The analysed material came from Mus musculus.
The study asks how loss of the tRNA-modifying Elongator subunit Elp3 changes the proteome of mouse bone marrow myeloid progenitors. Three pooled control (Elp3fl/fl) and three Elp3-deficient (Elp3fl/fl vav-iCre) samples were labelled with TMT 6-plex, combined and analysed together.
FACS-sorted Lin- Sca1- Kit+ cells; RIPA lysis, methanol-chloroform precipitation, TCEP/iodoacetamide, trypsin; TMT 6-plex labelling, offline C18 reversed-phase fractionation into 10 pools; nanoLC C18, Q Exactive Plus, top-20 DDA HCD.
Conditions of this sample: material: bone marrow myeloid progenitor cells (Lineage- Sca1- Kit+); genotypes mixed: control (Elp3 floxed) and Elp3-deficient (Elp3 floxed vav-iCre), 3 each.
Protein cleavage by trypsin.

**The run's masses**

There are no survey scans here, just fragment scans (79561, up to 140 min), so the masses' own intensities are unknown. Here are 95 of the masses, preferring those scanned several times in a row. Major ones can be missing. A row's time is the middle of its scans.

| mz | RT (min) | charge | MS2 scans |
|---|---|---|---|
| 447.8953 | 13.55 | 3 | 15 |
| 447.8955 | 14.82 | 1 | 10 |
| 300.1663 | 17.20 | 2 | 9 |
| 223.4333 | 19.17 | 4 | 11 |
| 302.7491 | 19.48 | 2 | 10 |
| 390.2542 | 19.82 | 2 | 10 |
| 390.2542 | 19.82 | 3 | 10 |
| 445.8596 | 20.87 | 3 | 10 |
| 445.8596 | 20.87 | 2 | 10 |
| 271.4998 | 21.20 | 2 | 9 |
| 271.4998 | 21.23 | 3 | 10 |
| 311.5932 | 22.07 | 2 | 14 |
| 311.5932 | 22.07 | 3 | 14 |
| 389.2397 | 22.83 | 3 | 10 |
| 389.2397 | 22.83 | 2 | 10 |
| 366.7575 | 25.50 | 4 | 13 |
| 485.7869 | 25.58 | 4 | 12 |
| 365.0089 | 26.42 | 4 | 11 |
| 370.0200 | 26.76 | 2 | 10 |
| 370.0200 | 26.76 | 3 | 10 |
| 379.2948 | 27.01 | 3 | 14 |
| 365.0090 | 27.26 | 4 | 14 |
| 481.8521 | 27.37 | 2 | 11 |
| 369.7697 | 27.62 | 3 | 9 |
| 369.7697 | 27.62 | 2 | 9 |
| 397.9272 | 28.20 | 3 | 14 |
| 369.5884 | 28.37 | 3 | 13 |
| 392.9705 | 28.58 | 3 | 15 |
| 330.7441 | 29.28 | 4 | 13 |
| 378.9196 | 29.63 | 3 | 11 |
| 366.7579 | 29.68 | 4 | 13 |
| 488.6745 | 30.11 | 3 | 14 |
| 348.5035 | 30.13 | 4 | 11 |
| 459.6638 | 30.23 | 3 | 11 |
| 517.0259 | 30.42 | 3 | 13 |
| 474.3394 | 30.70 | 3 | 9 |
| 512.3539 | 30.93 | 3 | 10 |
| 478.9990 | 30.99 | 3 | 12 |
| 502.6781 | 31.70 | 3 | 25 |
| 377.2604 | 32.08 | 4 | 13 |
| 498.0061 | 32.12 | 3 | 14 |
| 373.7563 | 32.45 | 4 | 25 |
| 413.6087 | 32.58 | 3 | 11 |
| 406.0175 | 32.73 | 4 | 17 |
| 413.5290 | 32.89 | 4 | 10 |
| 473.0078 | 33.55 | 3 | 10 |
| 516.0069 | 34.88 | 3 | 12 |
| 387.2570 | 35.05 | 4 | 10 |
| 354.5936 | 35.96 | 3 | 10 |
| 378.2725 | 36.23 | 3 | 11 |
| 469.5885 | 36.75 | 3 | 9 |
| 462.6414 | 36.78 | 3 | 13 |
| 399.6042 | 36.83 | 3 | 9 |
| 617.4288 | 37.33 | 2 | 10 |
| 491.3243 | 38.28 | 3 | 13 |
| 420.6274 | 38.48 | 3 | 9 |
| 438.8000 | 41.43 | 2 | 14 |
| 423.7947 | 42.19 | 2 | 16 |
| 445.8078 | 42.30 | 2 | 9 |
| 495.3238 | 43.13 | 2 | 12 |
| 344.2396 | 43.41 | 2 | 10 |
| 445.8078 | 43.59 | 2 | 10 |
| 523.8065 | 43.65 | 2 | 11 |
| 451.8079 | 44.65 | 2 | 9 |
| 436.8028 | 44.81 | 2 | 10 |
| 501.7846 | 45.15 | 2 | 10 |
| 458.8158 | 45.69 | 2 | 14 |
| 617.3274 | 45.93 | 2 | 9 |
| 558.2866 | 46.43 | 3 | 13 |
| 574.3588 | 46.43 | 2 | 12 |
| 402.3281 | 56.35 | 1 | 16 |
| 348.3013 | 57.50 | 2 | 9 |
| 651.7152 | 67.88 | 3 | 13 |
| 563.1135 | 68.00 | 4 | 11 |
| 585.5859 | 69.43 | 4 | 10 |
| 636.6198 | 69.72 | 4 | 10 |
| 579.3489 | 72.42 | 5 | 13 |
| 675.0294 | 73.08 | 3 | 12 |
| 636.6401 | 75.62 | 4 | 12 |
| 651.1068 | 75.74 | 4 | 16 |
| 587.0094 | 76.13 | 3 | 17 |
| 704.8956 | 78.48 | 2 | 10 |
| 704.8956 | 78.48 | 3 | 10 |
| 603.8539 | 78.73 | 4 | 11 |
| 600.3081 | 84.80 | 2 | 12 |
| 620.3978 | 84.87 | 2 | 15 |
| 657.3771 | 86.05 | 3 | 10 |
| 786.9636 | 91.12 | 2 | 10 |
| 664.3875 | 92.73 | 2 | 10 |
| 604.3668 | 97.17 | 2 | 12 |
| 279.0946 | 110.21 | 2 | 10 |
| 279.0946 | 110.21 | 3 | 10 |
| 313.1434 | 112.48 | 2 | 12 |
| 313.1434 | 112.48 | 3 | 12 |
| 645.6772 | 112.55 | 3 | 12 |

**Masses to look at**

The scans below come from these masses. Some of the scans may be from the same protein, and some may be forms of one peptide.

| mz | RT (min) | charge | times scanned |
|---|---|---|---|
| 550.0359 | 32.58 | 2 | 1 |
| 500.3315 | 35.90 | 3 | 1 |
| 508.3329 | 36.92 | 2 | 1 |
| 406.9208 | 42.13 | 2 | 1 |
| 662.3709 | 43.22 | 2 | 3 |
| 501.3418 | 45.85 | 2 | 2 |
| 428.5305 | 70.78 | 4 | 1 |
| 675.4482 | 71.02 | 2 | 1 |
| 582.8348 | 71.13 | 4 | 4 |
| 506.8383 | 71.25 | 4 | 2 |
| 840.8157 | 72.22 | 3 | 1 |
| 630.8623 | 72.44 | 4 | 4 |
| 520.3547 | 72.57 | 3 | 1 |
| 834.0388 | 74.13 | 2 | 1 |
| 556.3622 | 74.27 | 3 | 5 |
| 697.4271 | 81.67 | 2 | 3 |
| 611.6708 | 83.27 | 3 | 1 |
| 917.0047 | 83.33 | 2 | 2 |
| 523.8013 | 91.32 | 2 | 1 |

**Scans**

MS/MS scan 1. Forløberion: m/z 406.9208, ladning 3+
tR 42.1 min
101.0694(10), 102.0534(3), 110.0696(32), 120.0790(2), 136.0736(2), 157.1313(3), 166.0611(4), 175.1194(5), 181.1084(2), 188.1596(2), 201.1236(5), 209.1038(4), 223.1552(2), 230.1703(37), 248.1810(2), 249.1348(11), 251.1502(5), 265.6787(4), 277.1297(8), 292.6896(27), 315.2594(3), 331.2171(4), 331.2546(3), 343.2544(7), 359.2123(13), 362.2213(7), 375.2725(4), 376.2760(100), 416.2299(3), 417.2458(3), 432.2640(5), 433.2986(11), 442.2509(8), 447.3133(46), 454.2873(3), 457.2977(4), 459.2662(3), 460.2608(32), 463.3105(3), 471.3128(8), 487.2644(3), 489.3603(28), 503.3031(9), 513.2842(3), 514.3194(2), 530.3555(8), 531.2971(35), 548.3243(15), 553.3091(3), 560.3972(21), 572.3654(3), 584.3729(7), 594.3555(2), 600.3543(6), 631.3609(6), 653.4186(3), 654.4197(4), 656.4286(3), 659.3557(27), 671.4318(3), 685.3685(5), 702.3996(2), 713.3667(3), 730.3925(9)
Suggested sequence: (tmt)-ETAQALK(tmt)
Reliability: tentative, 50%
Close rivals: (tmt)-ETAQAIK(tmt) (tentative, 50%)
The sequence fits with Ile and with Leu.
From: Large ribosomal subunit protein uL22 (Rpl17, Q9CPR4) (or a close relative)
Assigned peaks under the best match:
imm(Q)	101.0694
tag ion	230.1703
a1	331.2171
b1	359.2123
y1	376.2760
a2	432.2640
b2-H2O	442.2509
b2	460.2608
y2	489.3603
a3	503.3031
b3-H2O	513.2842
b3	531.2971
y3	560.3972
a4	631.3609
b4	659.3557
y4-NH3	671.4318
a5	702.3996
b5-NH3	713.3667
b5	730.3925

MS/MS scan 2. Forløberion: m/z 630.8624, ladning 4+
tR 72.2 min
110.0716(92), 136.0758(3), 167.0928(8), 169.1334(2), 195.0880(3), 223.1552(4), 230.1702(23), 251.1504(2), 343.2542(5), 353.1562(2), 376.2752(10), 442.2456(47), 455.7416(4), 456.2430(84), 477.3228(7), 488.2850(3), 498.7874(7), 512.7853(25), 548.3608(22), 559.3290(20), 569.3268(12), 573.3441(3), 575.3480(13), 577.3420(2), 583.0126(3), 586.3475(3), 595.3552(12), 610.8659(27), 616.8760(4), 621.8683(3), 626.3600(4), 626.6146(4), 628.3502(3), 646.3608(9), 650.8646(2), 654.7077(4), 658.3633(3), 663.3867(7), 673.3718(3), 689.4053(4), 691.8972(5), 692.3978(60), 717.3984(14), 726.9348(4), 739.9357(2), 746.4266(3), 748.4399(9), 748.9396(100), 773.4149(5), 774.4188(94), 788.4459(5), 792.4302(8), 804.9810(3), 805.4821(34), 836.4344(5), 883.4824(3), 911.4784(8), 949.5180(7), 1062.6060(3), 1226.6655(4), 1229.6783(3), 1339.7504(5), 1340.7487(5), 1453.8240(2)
Suggested sequence: (tmt)-ITDSAGHILYAK(tmt)EDATK(tmt)
Reliability: confident, 99%
From: Transmembrane emp24 domain-containing protein 10 (Tmed10, Q9D1D4)
Assigned peaks:
imm(H)	110.0716
imm(Y)	136.0758
internal GH-CO	167.0928
internal GH	195.0880
internal HI-CO	223.1552
tag ion	230.1702
internal HI	251.1504
b1	343.2542
internal SAGH	353.1562
y1	376.2752
b7^2	456.2430
y2	477.3228
b8^2	512.7853
y3	548.3608
b3	559.3290
b9^2	569.3268
y6^2	575.3480
y11^3	583.0126
y7^2	610.8659
precursor-H2O^4	626.3600
precursor-H2O^4 iso1	626.6146
b4-H2O	628.3502
b4	646.3608
b10^2	650.8646
y14^3	654.7077
b14^3	658.3633
y4	663.3867
internal AK(tmt)ED	673.3718
a5	689.4053
y8^2	692.3978
b5	717.3984
y9-H2O^2	739.9357
a6	746.4266
y9^2	748.9396
b6	774.4188
y5	792.4302
y10^2	805.4821
a7	883.4824
b7	911.4784

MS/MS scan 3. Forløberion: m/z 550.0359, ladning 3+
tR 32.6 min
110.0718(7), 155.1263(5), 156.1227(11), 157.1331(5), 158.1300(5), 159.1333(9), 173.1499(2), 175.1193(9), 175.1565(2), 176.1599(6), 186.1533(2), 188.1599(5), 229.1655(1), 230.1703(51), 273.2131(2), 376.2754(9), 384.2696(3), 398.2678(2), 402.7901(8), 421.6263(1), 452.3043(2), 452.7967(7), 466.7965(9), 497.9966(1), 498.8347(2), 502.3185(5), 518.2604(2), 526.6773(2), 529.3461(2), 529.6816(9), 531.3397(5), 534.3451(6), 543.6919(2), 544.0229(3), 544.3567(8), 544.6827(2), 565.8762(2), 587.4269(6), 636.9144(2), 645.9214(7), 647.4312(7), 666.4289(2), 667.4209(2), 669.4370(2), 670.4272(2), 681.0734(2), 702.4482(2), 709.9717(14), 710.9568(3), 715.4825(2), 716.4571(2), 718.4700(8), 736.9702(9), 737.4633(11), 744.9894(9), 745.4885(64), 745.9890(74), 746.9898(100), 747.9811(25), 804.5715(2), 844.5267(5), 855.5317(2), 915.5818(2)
Suggested sequence: (tmt)-K(tmt)DAAAK(tmt)K(tmt)
Reliability: doubtful, 25%
Close rivals: (tmt)-GK(tmt)AEAK(tmt)K(tmt) (doubtful, 15%)
Different peptides fit this precursor.
From: Inversin (Invs, O89019), if the peptide is right
Assigned peaks under the best match:
tag ion	230.1703
y1	376.2754
y3^2	402.7901
y6^2	531.3397
precursor-NH3^3	544.3567
b1	587.4269
b6^2	636.9144
b2	702.4482
a3	745.4885
y3	804.5715
b4	844.5267

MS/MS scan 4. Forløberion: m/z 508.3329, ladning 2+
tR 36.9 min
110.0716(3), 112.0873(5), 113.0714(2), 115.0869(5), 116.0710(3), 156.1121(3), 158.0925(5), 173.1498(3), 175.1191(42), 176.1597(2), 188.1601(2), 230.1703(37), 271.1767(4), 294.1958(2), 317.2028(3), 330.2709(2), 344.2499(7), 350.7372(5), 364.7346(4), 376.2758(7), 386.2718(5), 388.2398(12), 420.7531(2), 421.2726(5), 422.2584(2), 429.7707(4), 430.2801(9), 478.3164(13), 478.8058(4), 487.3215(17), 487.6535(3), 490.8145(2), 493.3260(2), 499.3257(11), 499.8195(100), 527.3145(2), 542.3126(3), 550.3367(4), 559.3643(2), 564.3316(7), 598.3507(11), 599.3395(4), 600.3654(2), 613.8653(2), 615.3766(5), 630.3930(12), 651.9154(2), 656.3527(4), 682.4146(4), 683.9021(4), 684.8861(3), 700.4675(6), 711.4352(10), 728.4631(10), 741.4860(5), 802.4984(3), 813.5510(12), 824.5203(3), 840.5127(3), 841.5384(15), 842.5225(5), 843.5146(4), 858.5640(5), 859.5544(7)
Suggested sequence: (tmt)-RASAILR
Reliability: tentative, 40%
Close rivals: (tmt)-RAASLLR (doubtful, 30%); (tmt)-ASRALLR (doubtful, 20%)
Different peptides fit this precursor.
From: Large ribosomal subunit protein eL28 (Rpl28, P41105), if the peptide is right
Assigned peaks under the best match:
imm(R-NH3)	112.0873
y1-NH3	158.0925
y1	175.1191
tag ion	230.1703
y2-NH3	271.1767
b5^2	364.7346
b1	386.2718
b6^2	421.2726
precursor-H2O^2	499.3257
precursor-NH3^2	499.8195
b3-NH3	527.3145
b4-NH3	598.3507
b4	615.3766
y6	630.3930
a5	700.4675
b5-NH3	711.4352
b5	728.4631
a6	813.5510
b6-NH3	824.5203
b6	841.5384

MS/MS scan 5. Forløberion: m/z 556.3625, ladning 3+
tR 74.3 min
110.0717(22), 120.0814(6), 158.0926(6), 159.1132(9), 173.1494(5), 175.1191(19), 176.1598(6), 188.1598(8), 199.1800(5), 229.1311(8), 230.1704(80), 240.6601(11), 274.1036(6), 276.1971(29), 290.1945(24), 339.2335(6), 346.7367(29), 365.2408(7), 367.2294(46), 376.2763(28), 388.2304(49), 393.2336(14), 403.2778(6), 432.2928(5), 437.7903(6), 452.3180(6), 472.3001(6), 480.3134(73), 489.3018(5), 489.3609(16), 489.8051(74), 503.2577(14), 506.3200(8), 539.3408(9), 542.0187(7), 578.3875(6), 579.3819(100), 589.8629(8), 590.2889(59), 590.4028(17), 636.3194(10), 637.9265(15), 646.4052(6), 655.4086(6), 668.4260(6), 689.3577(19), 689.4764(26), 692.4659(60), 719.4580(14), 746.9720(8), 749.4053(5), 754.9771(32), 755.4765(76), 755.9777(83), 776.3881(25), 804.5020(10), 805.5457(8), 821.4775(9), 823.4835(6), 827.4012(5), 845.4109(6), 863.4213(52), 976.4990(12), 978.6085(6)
Suggested sequence: (tmt)-YLK(tmt)DVTLK(tmt)
Reliability: confident, 99%
From: Large ribosomal subunit protein uL22 (Rpl17, Q9CPR4)
Assigned peaks:
tag ion	230.1704
a1	365.2408
y1	376.2763
b1	393.2336
b3^2	432.2928
y2	489.3609
b4^2	489.8051
b2	506.3200
b5^2	539.3408
b6^2	589.8629
y3	590.4028
y7^2	637.9265
b7^2	646.4052
y4	689.4764
y5	804.5020
b4	978.6085

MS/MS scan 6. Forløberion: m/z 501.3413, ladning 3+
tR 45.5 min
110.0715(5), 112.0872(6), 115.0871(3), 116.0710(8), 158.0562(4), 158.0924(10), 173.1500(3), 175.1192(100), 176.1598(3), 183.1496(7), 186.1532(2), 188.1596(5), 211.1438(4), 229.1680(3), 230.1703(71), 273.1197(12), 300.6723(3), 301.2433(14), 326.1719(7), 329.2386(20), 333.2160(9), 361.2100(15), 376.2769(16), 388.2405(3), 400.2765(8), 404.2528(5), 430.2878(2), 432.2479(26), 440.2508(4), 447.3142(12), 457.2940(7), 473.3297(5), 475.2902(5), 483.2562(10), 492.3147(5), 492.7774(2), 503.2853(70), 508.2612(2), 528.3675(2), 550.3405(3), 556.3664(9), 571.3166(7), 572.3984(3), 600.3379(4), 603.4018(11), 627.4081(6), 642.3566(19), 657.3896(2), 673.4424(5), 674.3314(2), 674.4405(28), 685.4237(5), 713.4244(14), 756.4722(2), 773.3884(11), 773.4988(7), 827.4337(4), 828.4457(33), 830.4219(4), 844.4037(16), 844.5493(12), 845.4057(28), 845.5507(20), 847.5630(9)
Suggested sequence: not identified

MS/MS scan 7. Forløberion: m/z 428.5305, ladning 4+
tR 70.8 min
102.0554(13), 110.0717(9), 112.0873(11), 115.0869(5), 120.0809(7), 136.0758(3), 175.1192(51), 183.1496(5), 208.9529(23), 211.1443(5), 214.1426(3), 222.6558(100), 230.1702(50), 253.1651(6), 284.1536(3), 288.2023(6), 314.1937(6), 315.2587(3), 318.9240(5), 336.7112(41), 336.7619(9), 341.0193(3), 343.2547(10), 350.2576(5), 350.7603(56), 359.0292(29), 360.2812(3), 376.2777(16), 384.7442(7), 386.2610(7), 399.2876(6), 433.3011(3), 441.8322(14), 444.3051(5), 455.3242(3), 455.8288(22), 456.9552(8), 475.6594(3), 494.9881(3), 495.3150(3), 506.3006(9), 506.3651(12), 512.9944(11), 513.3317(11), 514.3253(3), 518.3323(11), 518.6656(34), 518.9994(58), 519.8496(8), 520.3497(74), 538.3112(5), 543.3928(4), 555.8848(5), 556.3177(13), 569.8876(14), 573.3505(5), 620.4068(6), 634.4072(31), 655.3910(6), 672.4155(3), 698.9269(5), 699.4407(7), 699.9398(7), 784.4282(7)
Suggested sequence: (tmt)-LK(tmt)PLEVELRR
Reliability: confident, 99%
From: Transmembrane emp24 domain-containing protein 10 (Tmed10, Q9D1D4)
Assigned peaks:
imm(E)	102.0554
imm(R-NH3)	112.0873
y1	175.1192
internal PL-CO	183.1496
internal PL	211.1443
y3-NH3^2	214.1426
y3^2	222.6558
tag ion	230.1702
y2-NH3	314.1937
a1	315.2587
y5^2	336.7112
b1	343.2547
b2^2	350.7603
b3^2	399.2876
y3	444.3051
b4^2	455.8288
y9^3	456.9552
y8^2	506.3006
b5^2	520.3497
y4-NH3	556.3177
b6^2	569.8876
y4	573.3505
b7^2	634.4072
y5-NH3	655.3910
y5	672.4155
y6-NH3	784.4282

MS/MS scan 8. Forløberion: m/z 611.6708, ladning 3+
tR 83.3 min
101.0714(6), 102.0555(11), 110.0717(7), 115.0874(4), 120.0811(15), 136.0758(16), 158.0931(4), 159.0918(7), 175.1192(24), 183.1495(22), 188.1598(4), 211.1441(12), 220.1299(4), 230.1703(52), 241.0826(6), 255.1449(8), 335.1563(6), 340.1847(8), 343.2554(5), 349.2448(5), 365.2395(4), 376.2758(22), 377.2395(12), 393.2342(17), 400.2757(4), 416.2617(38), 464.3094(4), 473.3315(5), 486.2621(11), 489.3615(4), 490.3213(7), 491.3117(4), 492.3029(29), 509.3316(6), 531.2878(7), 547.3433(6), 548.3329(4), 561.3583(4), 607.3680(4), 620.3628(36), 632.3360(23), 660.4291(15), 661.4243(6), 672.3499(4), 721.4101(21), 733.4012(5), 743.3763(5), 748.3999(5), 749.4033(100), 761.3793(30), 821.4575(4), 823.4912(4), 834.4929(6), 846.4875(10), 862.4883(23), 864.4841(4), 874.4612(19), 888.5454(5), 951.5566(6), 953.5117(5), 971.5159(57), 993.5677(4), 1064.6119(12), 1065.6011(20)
Suggested sequence: (tmt)-YVQELPLETDGALR
Reliability: confident, 99%
From: von Willebrand factor A domain-containing protein 5A (Vwa5a, Q99KC8)
Assigned peaks:
imm(Q)	101.0714
imm(E)	102.0555
imm(Y)	136.0758
y1-NH3	158.0931
y1	175.1192
internal LP-CO	183.1495
internal LP	211.1441
tag ion	230.1703
internal ELP	340.1847
a1	365.2395
b1	393.2342
y4	416.2617
a2	464.3094
y9^2	486.2621
b2	492.3029
y5	531.2878
b3	620.3628
y6	632.3360
a4	721.4101
b4	749.4033
y7	761.3793
a5	834.4929
b5	862.4883
y8	874.4612
y9-H2O	953.5117
y9	971.5159

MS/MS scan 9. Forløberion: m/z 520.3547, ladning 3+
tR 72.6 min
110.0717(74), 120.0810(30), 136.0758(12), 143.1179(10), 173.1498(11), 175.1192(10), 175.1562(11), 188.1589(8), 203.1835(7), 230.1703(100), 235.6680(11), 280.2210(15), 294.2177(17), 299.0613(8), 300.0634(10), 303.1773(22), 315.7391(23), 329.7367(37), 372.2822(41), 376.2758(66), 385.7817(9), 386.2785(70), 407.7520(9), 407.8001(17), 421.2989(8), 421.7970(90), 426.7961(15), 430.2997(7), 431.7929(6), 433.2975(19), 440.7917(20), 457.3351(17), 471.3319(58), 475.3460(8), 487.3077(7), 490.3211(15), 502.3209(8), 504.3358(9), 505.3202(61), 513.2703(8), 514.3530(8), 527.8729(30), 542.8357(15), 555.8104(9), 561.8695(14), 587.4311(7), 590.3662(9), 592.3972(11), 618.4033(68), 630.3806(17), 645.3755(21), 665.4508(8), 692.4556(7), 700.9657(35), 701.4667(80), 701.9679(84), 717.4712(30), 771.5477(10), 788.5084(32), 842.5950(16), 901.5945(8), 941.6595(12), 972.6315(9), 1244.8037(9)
Suggested sequence: (tmt)-K(tmt)ALAVLEK(tmt)
Reliability: tentative, 50%
Close rivals: (tmt)-K(tmt)ALAVIEK(tmt) (tentative, 50%)
The sequence fits with Ile and with Leu.
From: Rho GTPase-activating protein 17 (Arhgap17, Q3UIA2) (or a close relative)
Assigned peaks under the best match:
tag ion	230.1703
b1^2	294.2177
b2^2	329.7367
y1	376.2758
b3^2	386.2785
b4^2	421.7970
b5^2	471.3319
y2-H2O	487.3077
y2	505.3202
precursor-H2O^3	514.3530
b6^2	527.8729
b1	587.4311
b7^2	592.3972
y3	618.4033
y4	717.4712
b3	771.5477
y5	788.5084
b4	842.5950
y6	901.5945
b5	941.6595
y7	972.6315

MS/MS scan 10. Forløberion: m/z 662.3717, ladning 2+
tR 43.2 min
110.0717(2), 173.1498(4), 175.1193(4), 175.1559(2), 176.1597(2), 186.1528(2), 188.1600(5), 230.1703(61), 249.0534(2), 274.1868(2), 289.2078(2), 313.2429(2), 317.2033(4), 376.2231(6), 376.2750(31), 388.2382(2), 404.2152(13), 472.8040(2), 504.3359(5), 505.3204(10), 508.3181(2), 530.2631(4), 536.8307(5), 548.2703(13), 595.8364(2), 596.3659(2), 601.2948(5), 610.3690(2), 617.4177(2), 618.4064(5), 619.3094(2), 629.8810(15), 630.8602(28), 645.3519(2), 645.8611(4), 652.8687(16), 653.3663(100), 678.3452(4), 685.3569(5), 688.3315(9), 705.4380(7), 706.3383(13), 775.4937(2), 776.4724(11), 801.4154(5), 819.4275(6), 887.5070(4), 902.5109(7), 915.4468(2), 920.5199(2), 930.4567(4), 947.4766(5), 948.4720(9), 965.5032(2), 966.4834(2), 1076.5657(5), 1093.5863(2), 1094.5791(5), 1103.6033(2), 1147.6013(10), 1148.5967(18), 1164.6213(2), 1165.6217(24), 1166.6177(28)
Suggested sequence: (tmt)-SAC(cam)SAIQ(deam)K(tmt)
Reliability: tentative, 60%
Close rivals: (tmt)-SAC(cam)ASIQ(deam)K(tmt) (tentative, 40%)
The order of two neighbouring residues is in doubt.
From: von Willebrand factor A domain-containing protein 5A (Vwa5a, Q99KC8), if the peptide is right
Assigned peaks under the best match:
tag ion	230.1703
a1	289.2078
b1	317.2033
y1	376.2750
b2	388.2382
y2	505.3204
b3-H2O	530.2631
b3	548.2703
y3	618.4064
precursor-H2O^2	653.3663
a5	678.3452
b5-H2O	688.3315
b5	706.3383
y5	776.4724
b6-H2O	801.4154
b6	819.4275
b7-H2O	930.4567
b7	948.4720

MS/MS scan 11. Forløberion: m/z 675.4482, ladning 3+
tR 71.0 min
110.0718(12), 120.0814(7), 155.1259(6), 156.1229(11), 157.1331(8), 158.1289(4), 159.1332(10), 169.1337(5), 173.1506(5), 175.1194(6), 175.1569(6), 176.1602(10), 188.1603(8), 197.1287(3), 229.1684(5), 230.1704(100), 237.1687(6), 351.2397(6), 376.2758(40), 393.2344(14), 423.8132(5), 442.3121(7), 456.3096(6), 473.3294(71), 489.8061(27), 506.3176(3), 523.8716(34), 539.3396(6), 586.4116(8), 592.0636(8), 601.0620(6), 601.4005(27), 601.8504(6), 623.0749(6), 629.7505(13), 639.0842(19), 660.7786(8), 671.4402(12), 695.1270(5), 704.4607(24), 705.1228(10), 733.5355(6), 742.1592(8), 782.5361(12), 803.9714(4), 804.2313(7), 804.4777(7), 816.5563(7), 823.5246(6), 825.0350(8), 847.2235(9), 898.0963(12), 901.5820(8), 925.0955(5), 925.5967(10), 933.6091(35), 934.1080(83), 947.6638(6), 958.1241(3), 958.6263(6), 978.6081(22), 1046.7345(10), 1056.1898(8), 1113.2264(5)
Relative to scan 5, the neutral mass is about 357.26 Da heavier. The peaks in common include that scan's b1, b2, b4, b4^2, b5^2 and y1. Shifted by that mass, divided by the ion's charge: scan 5's b7^2 to 825.0350 (b8^2 here), y3 to 947.6638 (y4 here), y4 to 1046.7345 (y5 here), y7^2 to 816.5563 (y8^2 here).
Suggested sequence: (tmt)-YLK(tmt)DVTLK(tmt)K(tmt)
Reliability: confident, 99%
From: Large ribosomal subunit protein uL22 (Rpl17, Q9CPR4)
Assigned peaks:
tag ion	230.1704
y1	376.2758
b1	393.2344
y3^2	423.8132
b4^2	489.8061
b2	506.3176
y5^2	523.8716
b5^2	539.3396
y2	733.5355
y8^2	816.5563
b8^2	825.0350
y4	947.6638
b4	978.6081
y5	1046.7345

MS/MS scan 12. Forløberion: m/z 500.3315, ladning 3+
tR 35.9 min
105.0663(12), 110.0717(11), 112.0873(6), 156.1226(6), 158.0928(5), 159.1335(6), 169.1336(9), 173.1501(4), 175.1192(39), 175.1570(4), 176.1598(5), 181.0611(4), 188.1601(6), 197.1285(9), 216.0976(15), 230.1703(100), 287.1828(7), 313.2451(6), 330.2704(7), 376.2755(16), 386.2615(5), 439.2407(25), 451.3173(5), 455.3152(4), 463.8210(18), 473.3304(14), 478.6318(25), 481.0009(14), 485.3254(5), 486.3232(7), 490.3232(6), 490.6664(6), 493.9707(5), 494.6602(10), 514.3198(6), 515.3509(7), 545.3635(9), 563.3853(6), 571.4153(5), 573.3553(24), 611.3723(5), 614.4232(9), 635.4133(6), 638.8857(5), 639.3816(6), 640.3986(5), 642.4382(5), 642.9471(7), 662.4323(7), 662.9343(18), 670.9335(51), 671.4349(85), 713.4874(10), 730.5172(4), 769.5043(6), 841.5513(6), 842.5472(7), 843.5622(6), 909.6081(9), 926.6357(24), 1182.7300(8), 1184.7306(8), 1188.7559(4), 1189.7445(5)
Suggested sequence: SQK(tmt)PVVVK(tmt)R
Reliability: fairly confident, 90%
From: Large ribosomal subunit protein eL28 (Rpl28, P41105)
Assigned peaks:
imm(R-NH3)	112.0873
y1-NH3	158.0928
y1	175.1192
b2	216.0976
tag ion	230.1703
b3^2	287.1828
y6^2	463.8210
precursor-NH3^3	494.6602
y2-NH3	515.3509
a3	545.3635
b3	573.3553
y3-NH3	614.4232
b8^2	662.9343
y4-NH3	713.4874
y4	730.5172
y6-NH3	909.6081
y6	926.6357

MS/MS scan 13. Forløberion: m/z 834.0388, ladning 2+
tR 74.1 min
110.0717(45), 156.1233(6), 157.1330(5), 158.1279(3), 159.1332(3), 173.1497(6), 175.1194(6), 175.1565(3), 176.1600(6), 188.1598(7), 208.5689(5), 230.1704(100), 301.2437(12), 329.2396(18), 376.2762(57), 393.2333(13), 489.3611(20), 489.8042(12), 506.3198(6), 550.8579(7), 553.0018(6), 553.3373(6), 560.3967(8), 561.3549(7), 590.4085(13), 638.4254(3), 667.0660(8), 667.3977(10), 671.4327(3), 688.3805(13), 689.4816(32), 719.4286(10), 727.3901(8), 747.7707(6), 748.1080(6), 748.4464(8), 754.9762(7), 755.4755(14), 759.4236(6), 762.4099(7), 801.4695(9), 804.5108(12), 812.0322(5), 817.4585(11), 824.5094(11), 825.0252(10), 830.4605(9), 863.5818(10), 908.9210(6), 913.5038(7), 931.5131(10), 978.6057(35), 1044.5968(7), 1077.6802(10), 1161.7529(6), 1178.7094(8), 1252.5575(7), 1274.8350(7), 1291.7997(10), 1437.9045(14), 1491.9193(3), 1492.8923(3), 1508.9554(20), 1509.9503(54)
Same neutral mass as scan 5, at another charge and at about the same time. Shared peaks include that scan's b2, b4, b4^2, y1, y2, y3, y4 and y5.
Suggested sequence: (tmt)-YLK(tmt)DVTLK(tmt)
Reliability: confident, 99%
From: Large ribosomal subunit protein uL22 (Rpl17, Q9CPR4)
Assigned peaks:
tag ion	230.1704
y1	376.2762
b1	393.2333
y2	489.3611
b4^2	489.8042
b2	506.3198
y3	590.4085
y4	689.4816
y5	804.5108
precursor-H2O^2	825.0252
b3	863.5818
b4	978.6057
b5	1077.6802
y6	1161.7529
b6	1178.7094
y7	1274.8350
b7	1291.7997

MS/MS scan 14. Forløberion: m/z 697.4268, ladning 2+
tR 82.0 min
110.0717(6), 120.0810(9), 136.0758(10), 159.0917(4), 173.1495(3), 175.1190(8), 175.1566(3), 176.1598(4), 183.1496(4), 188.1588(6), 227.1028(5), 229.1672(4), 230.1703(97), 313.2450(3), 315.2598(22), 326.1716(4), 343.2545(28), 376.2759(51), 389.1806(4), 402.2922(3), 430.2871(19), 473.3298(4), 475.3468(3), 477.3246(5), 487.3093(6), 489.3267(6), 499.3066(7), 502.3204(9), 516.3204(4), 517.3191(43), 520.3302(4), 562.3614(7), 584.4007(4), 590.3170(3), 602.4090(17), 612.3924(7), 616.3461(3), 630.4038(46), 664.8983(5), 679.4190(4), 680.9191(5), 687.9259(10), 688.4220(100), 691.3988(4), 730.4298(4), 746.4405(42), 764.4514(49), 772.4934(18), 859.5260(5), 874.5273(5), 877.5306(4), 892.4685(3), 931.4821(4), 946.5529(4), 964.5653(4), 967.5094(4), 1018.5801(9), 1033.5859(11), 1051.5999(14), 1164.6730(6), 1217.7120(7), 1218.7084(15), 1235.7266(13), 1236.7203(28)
Suggested sequence: no peptide assigned

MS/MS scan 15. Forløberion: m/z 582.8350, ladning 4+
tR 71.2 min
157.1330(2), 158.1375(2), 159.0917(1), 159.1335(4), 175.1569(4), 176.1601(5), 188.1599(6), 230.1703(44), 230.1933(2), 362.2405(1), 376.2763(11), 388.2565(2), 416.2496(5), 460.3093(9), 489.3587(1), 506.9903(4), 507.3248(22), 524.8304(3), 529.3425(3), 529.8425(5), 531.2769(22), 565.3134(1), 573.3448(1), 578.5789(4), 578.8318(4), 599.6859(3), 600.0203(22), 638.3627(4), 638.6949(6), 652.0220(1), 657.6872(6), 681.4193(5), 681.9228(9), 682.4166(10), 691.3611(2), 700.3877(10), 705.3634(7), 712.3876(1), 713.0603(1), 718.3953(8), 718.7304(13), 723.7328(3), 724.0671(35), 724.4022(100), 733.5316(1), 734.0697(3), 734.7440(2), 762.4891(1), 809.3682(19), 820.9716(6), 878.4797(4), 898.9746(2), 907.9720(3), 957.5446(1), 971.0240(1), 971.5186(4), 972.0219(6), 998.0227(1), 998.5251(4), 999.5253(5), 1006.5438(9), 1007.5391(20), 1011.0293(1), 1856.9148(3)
Suggested sequence: (tmt)-WDYDK(tmt)NEWK(tmt)K(tmt)
Reliability: confident, 99%
From: Cytochrome c oxidase subunit 4 isoform 1, mitochondrial (Cox4i1, P19783)
Assigned peaks:
imm(W)	159.0917
tag ion	230.1703
y1	376.2763
a1	388.2565
b1	416.2496
y3^2	460.3093
y6^3	507.3248
y4^2	524.8304
b2	531.2769
y5-NH3^2	573.3448
precursor-NH3^4	578.5789
precursor-NH3^4 iso1	578.8318
y8^3	600.0203
y9^3	638.3627
y9^3 iso1	638.6949
b7^2	705.3634
y2	733.5316
b4	809.3682

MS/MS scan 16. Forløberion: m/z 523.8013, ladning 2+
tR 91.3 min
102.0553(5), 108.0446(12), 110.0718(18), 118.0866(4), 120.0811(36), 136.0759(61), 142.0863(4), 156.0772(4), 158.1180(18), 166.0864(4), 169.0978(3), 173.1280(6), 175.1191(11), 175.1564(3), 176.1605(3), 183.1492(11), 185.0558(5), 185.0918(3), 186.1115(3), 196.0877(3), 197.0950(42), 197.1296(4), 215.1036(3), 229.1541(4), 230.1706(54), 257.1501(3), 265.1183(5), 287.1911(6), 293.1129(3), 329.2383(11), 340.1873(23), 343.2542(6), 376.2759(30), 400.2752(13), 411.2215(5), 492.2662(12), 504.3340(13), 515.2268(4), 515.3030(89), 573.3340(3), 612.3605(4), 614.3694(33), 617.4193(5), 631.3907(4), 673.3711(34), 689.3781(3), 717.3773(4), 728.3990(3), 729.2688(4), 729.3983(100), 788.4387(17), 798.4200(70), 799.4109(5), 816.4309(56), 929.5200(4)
Suggested sequence: (tmt)-GLDVDSLV
Reliability: confident, 99%
From: Large ribosomal subunit protein uL22 (Rpl17, Q9CPR4)
Assigned peaks:
y1	118.0866
internal DV	215.1036
tag ion	230.1706
b1	287.1911
b2	400.2752
b3	515.3030
b4	614.3694
b5	729.3983
a6	788.4387
b6-H2O	798.4200
b6	816.4309
b7	929.5200

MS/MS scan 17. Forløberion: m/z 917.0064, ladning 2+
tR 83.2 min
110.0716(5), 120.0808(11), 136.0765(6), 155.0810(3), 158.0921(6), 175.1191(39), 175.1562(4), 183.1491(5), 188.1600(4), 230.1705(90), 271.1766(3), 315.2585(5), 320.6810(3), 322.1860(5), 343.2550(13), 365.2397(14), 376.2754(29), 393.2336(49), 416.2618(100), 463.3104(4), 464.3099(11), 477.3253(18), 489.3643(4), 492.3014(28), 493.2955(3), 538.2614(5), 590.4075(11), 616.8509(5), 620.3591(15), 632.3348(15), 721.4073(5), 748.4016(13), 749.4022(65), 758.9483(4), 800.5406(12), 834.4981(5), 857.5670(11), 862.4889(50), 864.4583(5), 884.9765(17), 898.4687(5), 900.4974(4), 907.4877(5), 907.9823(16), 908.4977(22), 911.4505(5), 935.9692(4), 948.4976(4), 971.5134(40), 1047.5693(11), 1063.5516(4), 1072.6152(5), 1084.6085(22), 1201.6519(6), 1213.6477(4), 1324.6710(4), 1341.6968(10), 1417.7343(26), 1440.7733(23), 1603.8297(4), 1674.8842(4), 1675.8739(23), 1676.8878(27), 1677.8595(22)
The same neutral mass as scan 8, in a different charge state and at about the same time. Shared peaks include scan 8's b2, b3, b4, b5, y1, y4, y6 and y9.
Suggested sequence: (tmt)-YVQELPLETDGALR
Reliability: confident, 99%
From: von Willebrand factor A domain-containing protein 5A (Vwa5a, Q99KC8)
Assigned peaks:
imm(Y)	136.0765
y1-NH3	158.0921
y1	175.1191
tag ion	230.1705
y2-NH3	271.1766
a1	365.2397
b1	393.2336
y4	416.2618
a2	464.3099
b2	492.3014
b3	620.3591
y6	632.3348
a4	721.4073
b4	749.4022
b5	862.4889
precursor-NH3^2	908.4977
y9	971.5134
b7	1072.6152
y10	1084.6085
b8	1201.6519
y11	1213.6477
y12-NH3	1324.6710
y12	1341.6968
b10	1417.7343
y13	1440.7733

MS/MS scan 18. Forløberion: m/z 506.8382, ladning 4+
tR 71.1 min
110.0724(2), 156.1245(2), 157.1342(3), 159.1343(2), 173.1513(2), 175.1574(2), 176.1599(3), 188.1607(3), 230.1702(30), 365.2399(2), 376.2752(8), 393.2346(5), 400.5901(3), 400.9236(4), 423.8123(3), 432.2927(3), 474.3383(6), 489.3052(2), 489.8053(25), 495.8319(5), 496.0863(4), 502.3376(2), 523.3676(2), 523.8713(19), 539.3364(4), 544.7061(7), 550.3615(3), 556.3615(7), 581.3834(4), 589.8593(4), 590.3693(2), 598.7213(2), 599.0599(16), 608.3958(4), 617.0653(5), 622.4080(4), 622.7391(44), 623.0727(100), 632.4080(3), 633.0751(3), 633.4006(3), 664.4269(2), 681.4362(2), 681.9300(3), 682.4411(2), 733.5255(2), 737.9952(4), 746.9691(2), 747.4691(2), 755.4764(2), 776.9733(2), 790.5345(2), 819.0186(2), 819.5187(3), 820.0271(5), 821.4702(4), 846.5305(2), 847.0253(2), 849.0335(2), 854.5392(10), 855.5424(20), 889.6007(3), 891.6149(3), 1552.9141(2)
The same neutral mass as scan 11, at another charge and at about the same time. The peaks in common include scan 11's b1, b4^2, b5^2, y1, y2, y3^2 and y5^2.
Suggested sequence: (tmt)-YLK(tmt)DVTLK(tmt)K(tmt)
Reliability: confident, 99%
From: Large ribosomal subunit protein uL22 (Rpl17, Q9CPR4)
Assigned peaks:
tag ion	230.1702
a1	365.2399
y1	376.2752
b1	393.2346
y3^2	423.8123
b3^2	432.2927
y4^2	474.3383
b4^2	489.8053
precursor-H2O^4	502.3376
y5^2	523.8713
b5^2	539.3364
y8^3	544.7061
b8^3	550.3615
y6^2	581.3834
b6^2	589.8593
y2	733.5255

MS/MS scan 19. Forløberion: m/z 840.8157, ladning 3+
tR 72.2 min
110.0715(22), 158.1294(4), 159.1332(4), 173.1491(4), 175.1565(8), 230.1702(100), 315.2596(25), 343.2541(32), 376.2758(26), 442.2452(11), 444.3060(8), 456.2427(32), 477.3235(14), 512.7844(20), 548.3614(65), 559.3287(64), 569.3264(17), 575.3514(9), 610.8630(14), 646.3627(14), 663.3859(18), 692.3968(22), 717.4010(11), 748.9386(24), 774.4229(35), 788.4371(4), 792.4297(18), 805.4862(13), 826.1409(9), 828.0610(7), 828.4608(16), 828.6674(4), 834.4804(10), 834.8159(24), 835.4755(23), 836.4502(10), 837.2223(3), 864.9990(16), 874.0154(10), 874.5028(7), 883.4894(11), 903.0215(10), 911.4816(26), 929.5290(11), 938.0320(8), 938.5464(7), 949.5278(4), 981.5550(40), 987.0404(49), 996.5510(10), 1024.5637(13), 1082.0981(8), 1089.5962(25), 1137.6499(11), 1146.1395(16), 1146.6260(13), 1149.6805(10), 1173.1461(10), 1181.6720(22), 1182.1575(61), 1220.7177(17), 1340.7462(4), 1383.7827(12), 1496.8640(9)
Same neutral mass as scan 2, in a different charge state and at about the same time. Recurring here: scan 2's y3, y4, y5, y6^2, y7^2, y8^2, y9^2 and y10^2.
Suggested sequence: (tmt)-ITDSAGHILYAK(tmt)EDATK(tmt)
Reliability: confident, 99%
From: Transmembrane emp24 domain-containing protein 10 (Tmed10, Q9D1D4)
Assigned peaks:
imm(H)	110.0715
tag ion	230.1702
a1	315.2596
b1	343.2541
y1	376.2758
b2	444.3060
b7^2	456.2427
y2	477.3235
b8^2	512.7844
y3	548.3614
b3	559.3287
b9^2	569.3264
y6^2	575.3514
y7^2	610.8630
b4	646.3627
y4	663.3859
y8^2	692.3968
b5	717.4010
y9^2	748.9386
b6	774.4229
y5	792.4297
y10^2	805.4862
precursor-H2O^3	834.8159
b12^2	864.9990
y11^2	874.0154
a7	883.4894
b7	911.4816
b13^2	929.5290
y13^2	938.0320
y14^2	981.5550
b14^2	987.0404
b8	1024.5637
y16^2	1089.5962
b9	1137.6499
y6	1149.6805
y7	1220.7177
y8	1383.7827
y9	1496.8640

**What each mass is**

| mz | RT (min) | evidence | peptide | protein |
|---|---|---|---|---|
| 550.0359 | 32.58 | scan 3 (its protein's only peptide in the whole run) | (tmt)-K(tmt)DAAAK(tmt)K(tmt) (only a guess) | Invs, if the peptide is right (rests on one peptide) |
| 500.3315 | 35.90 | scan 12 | SQK(tmt)PVVVK(tmt)R | Rpl28 |
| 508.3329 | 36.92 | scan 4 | (tmt)-RASAILR (only a guess) | Rpl28, if the peptide is right |
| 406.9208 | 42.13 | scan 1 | (tmt)-ETAQALK(tmt) (I or L uncertain) | Rpl17 (or a close relative) |
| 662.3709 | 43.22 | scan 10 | (tmt)-SAC(cam)SAIQ(deam)K(tmt) (uncertain) | Vwa5a, if the peptide is right |
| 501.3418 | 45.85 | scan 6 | unlabelled | - |
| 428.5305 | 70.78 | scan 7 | (tmt)-LK(tmt)PLEVELRR | Tmed10 |
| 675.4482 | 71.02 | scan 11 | (tmt)-YLK(tmt)DVTLK(tmt)K(tmt) | Rpl17 |
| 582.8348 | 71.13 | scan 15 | (tmt)-WDYDK(tmt)NEWK(tmt)K(tmt) | Cox4i1 |
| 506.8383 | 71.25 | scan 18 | (tmt)-YLK(tmt)DVTLK(tmt)K(tmt) | Rpl17 |
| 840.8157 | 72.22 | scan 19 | (tmt)-ITDSAGHILYAK(tmt)EDATK(tmt) | Tmed10 |
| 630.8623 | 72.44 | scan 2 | (tmt)-ITDSAGHILYAK(tmt)EDATK(tmt) | Tmed10 |
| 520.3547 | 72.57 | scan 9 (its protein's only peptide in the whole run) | (tmt)-K(tmt)ALAVLEK(tmt) (I or L uncertain) | Arhgap17 (or a close relative) (rests on one peptide) |
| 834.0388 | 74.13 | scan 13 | (tmt)-YLK(tmt)DVTLK(tmt) | Rpl17 |
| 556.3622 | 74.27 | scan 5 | (tmt)-YLK(tmt)DVTLK(tmt) | Rpl17 |
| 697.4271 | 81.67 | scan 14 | unlabelled | - |
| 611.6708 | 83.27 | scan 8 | (tmt)-YVQELPLETDGALR | Vwa5a |
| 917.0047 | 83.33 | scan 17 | (tmt)-YVQELPLETDGALR | Vwa5a |
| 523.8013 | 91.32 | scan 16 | (tmt)-GLDVDSLV | Rpl17 |

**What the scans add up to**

- Scans 1, 5, 11, 13, 16 and 18: 4 peptides of Large ribosomal subunit protein uL22 (Rpl17, Q9CPR4). These scans cover residues 31-37, 47-55 and 106-113 of its 184 residues. 1 of the peptides could also come from a close relative.
- Scans 2, 7 and 19: 2 peptides of Transmembrane emp24 domain-containing protein 10 (Tmed10, Q9D1D4). These scans cover residues 76-92 and 144-153 of its 219 residues.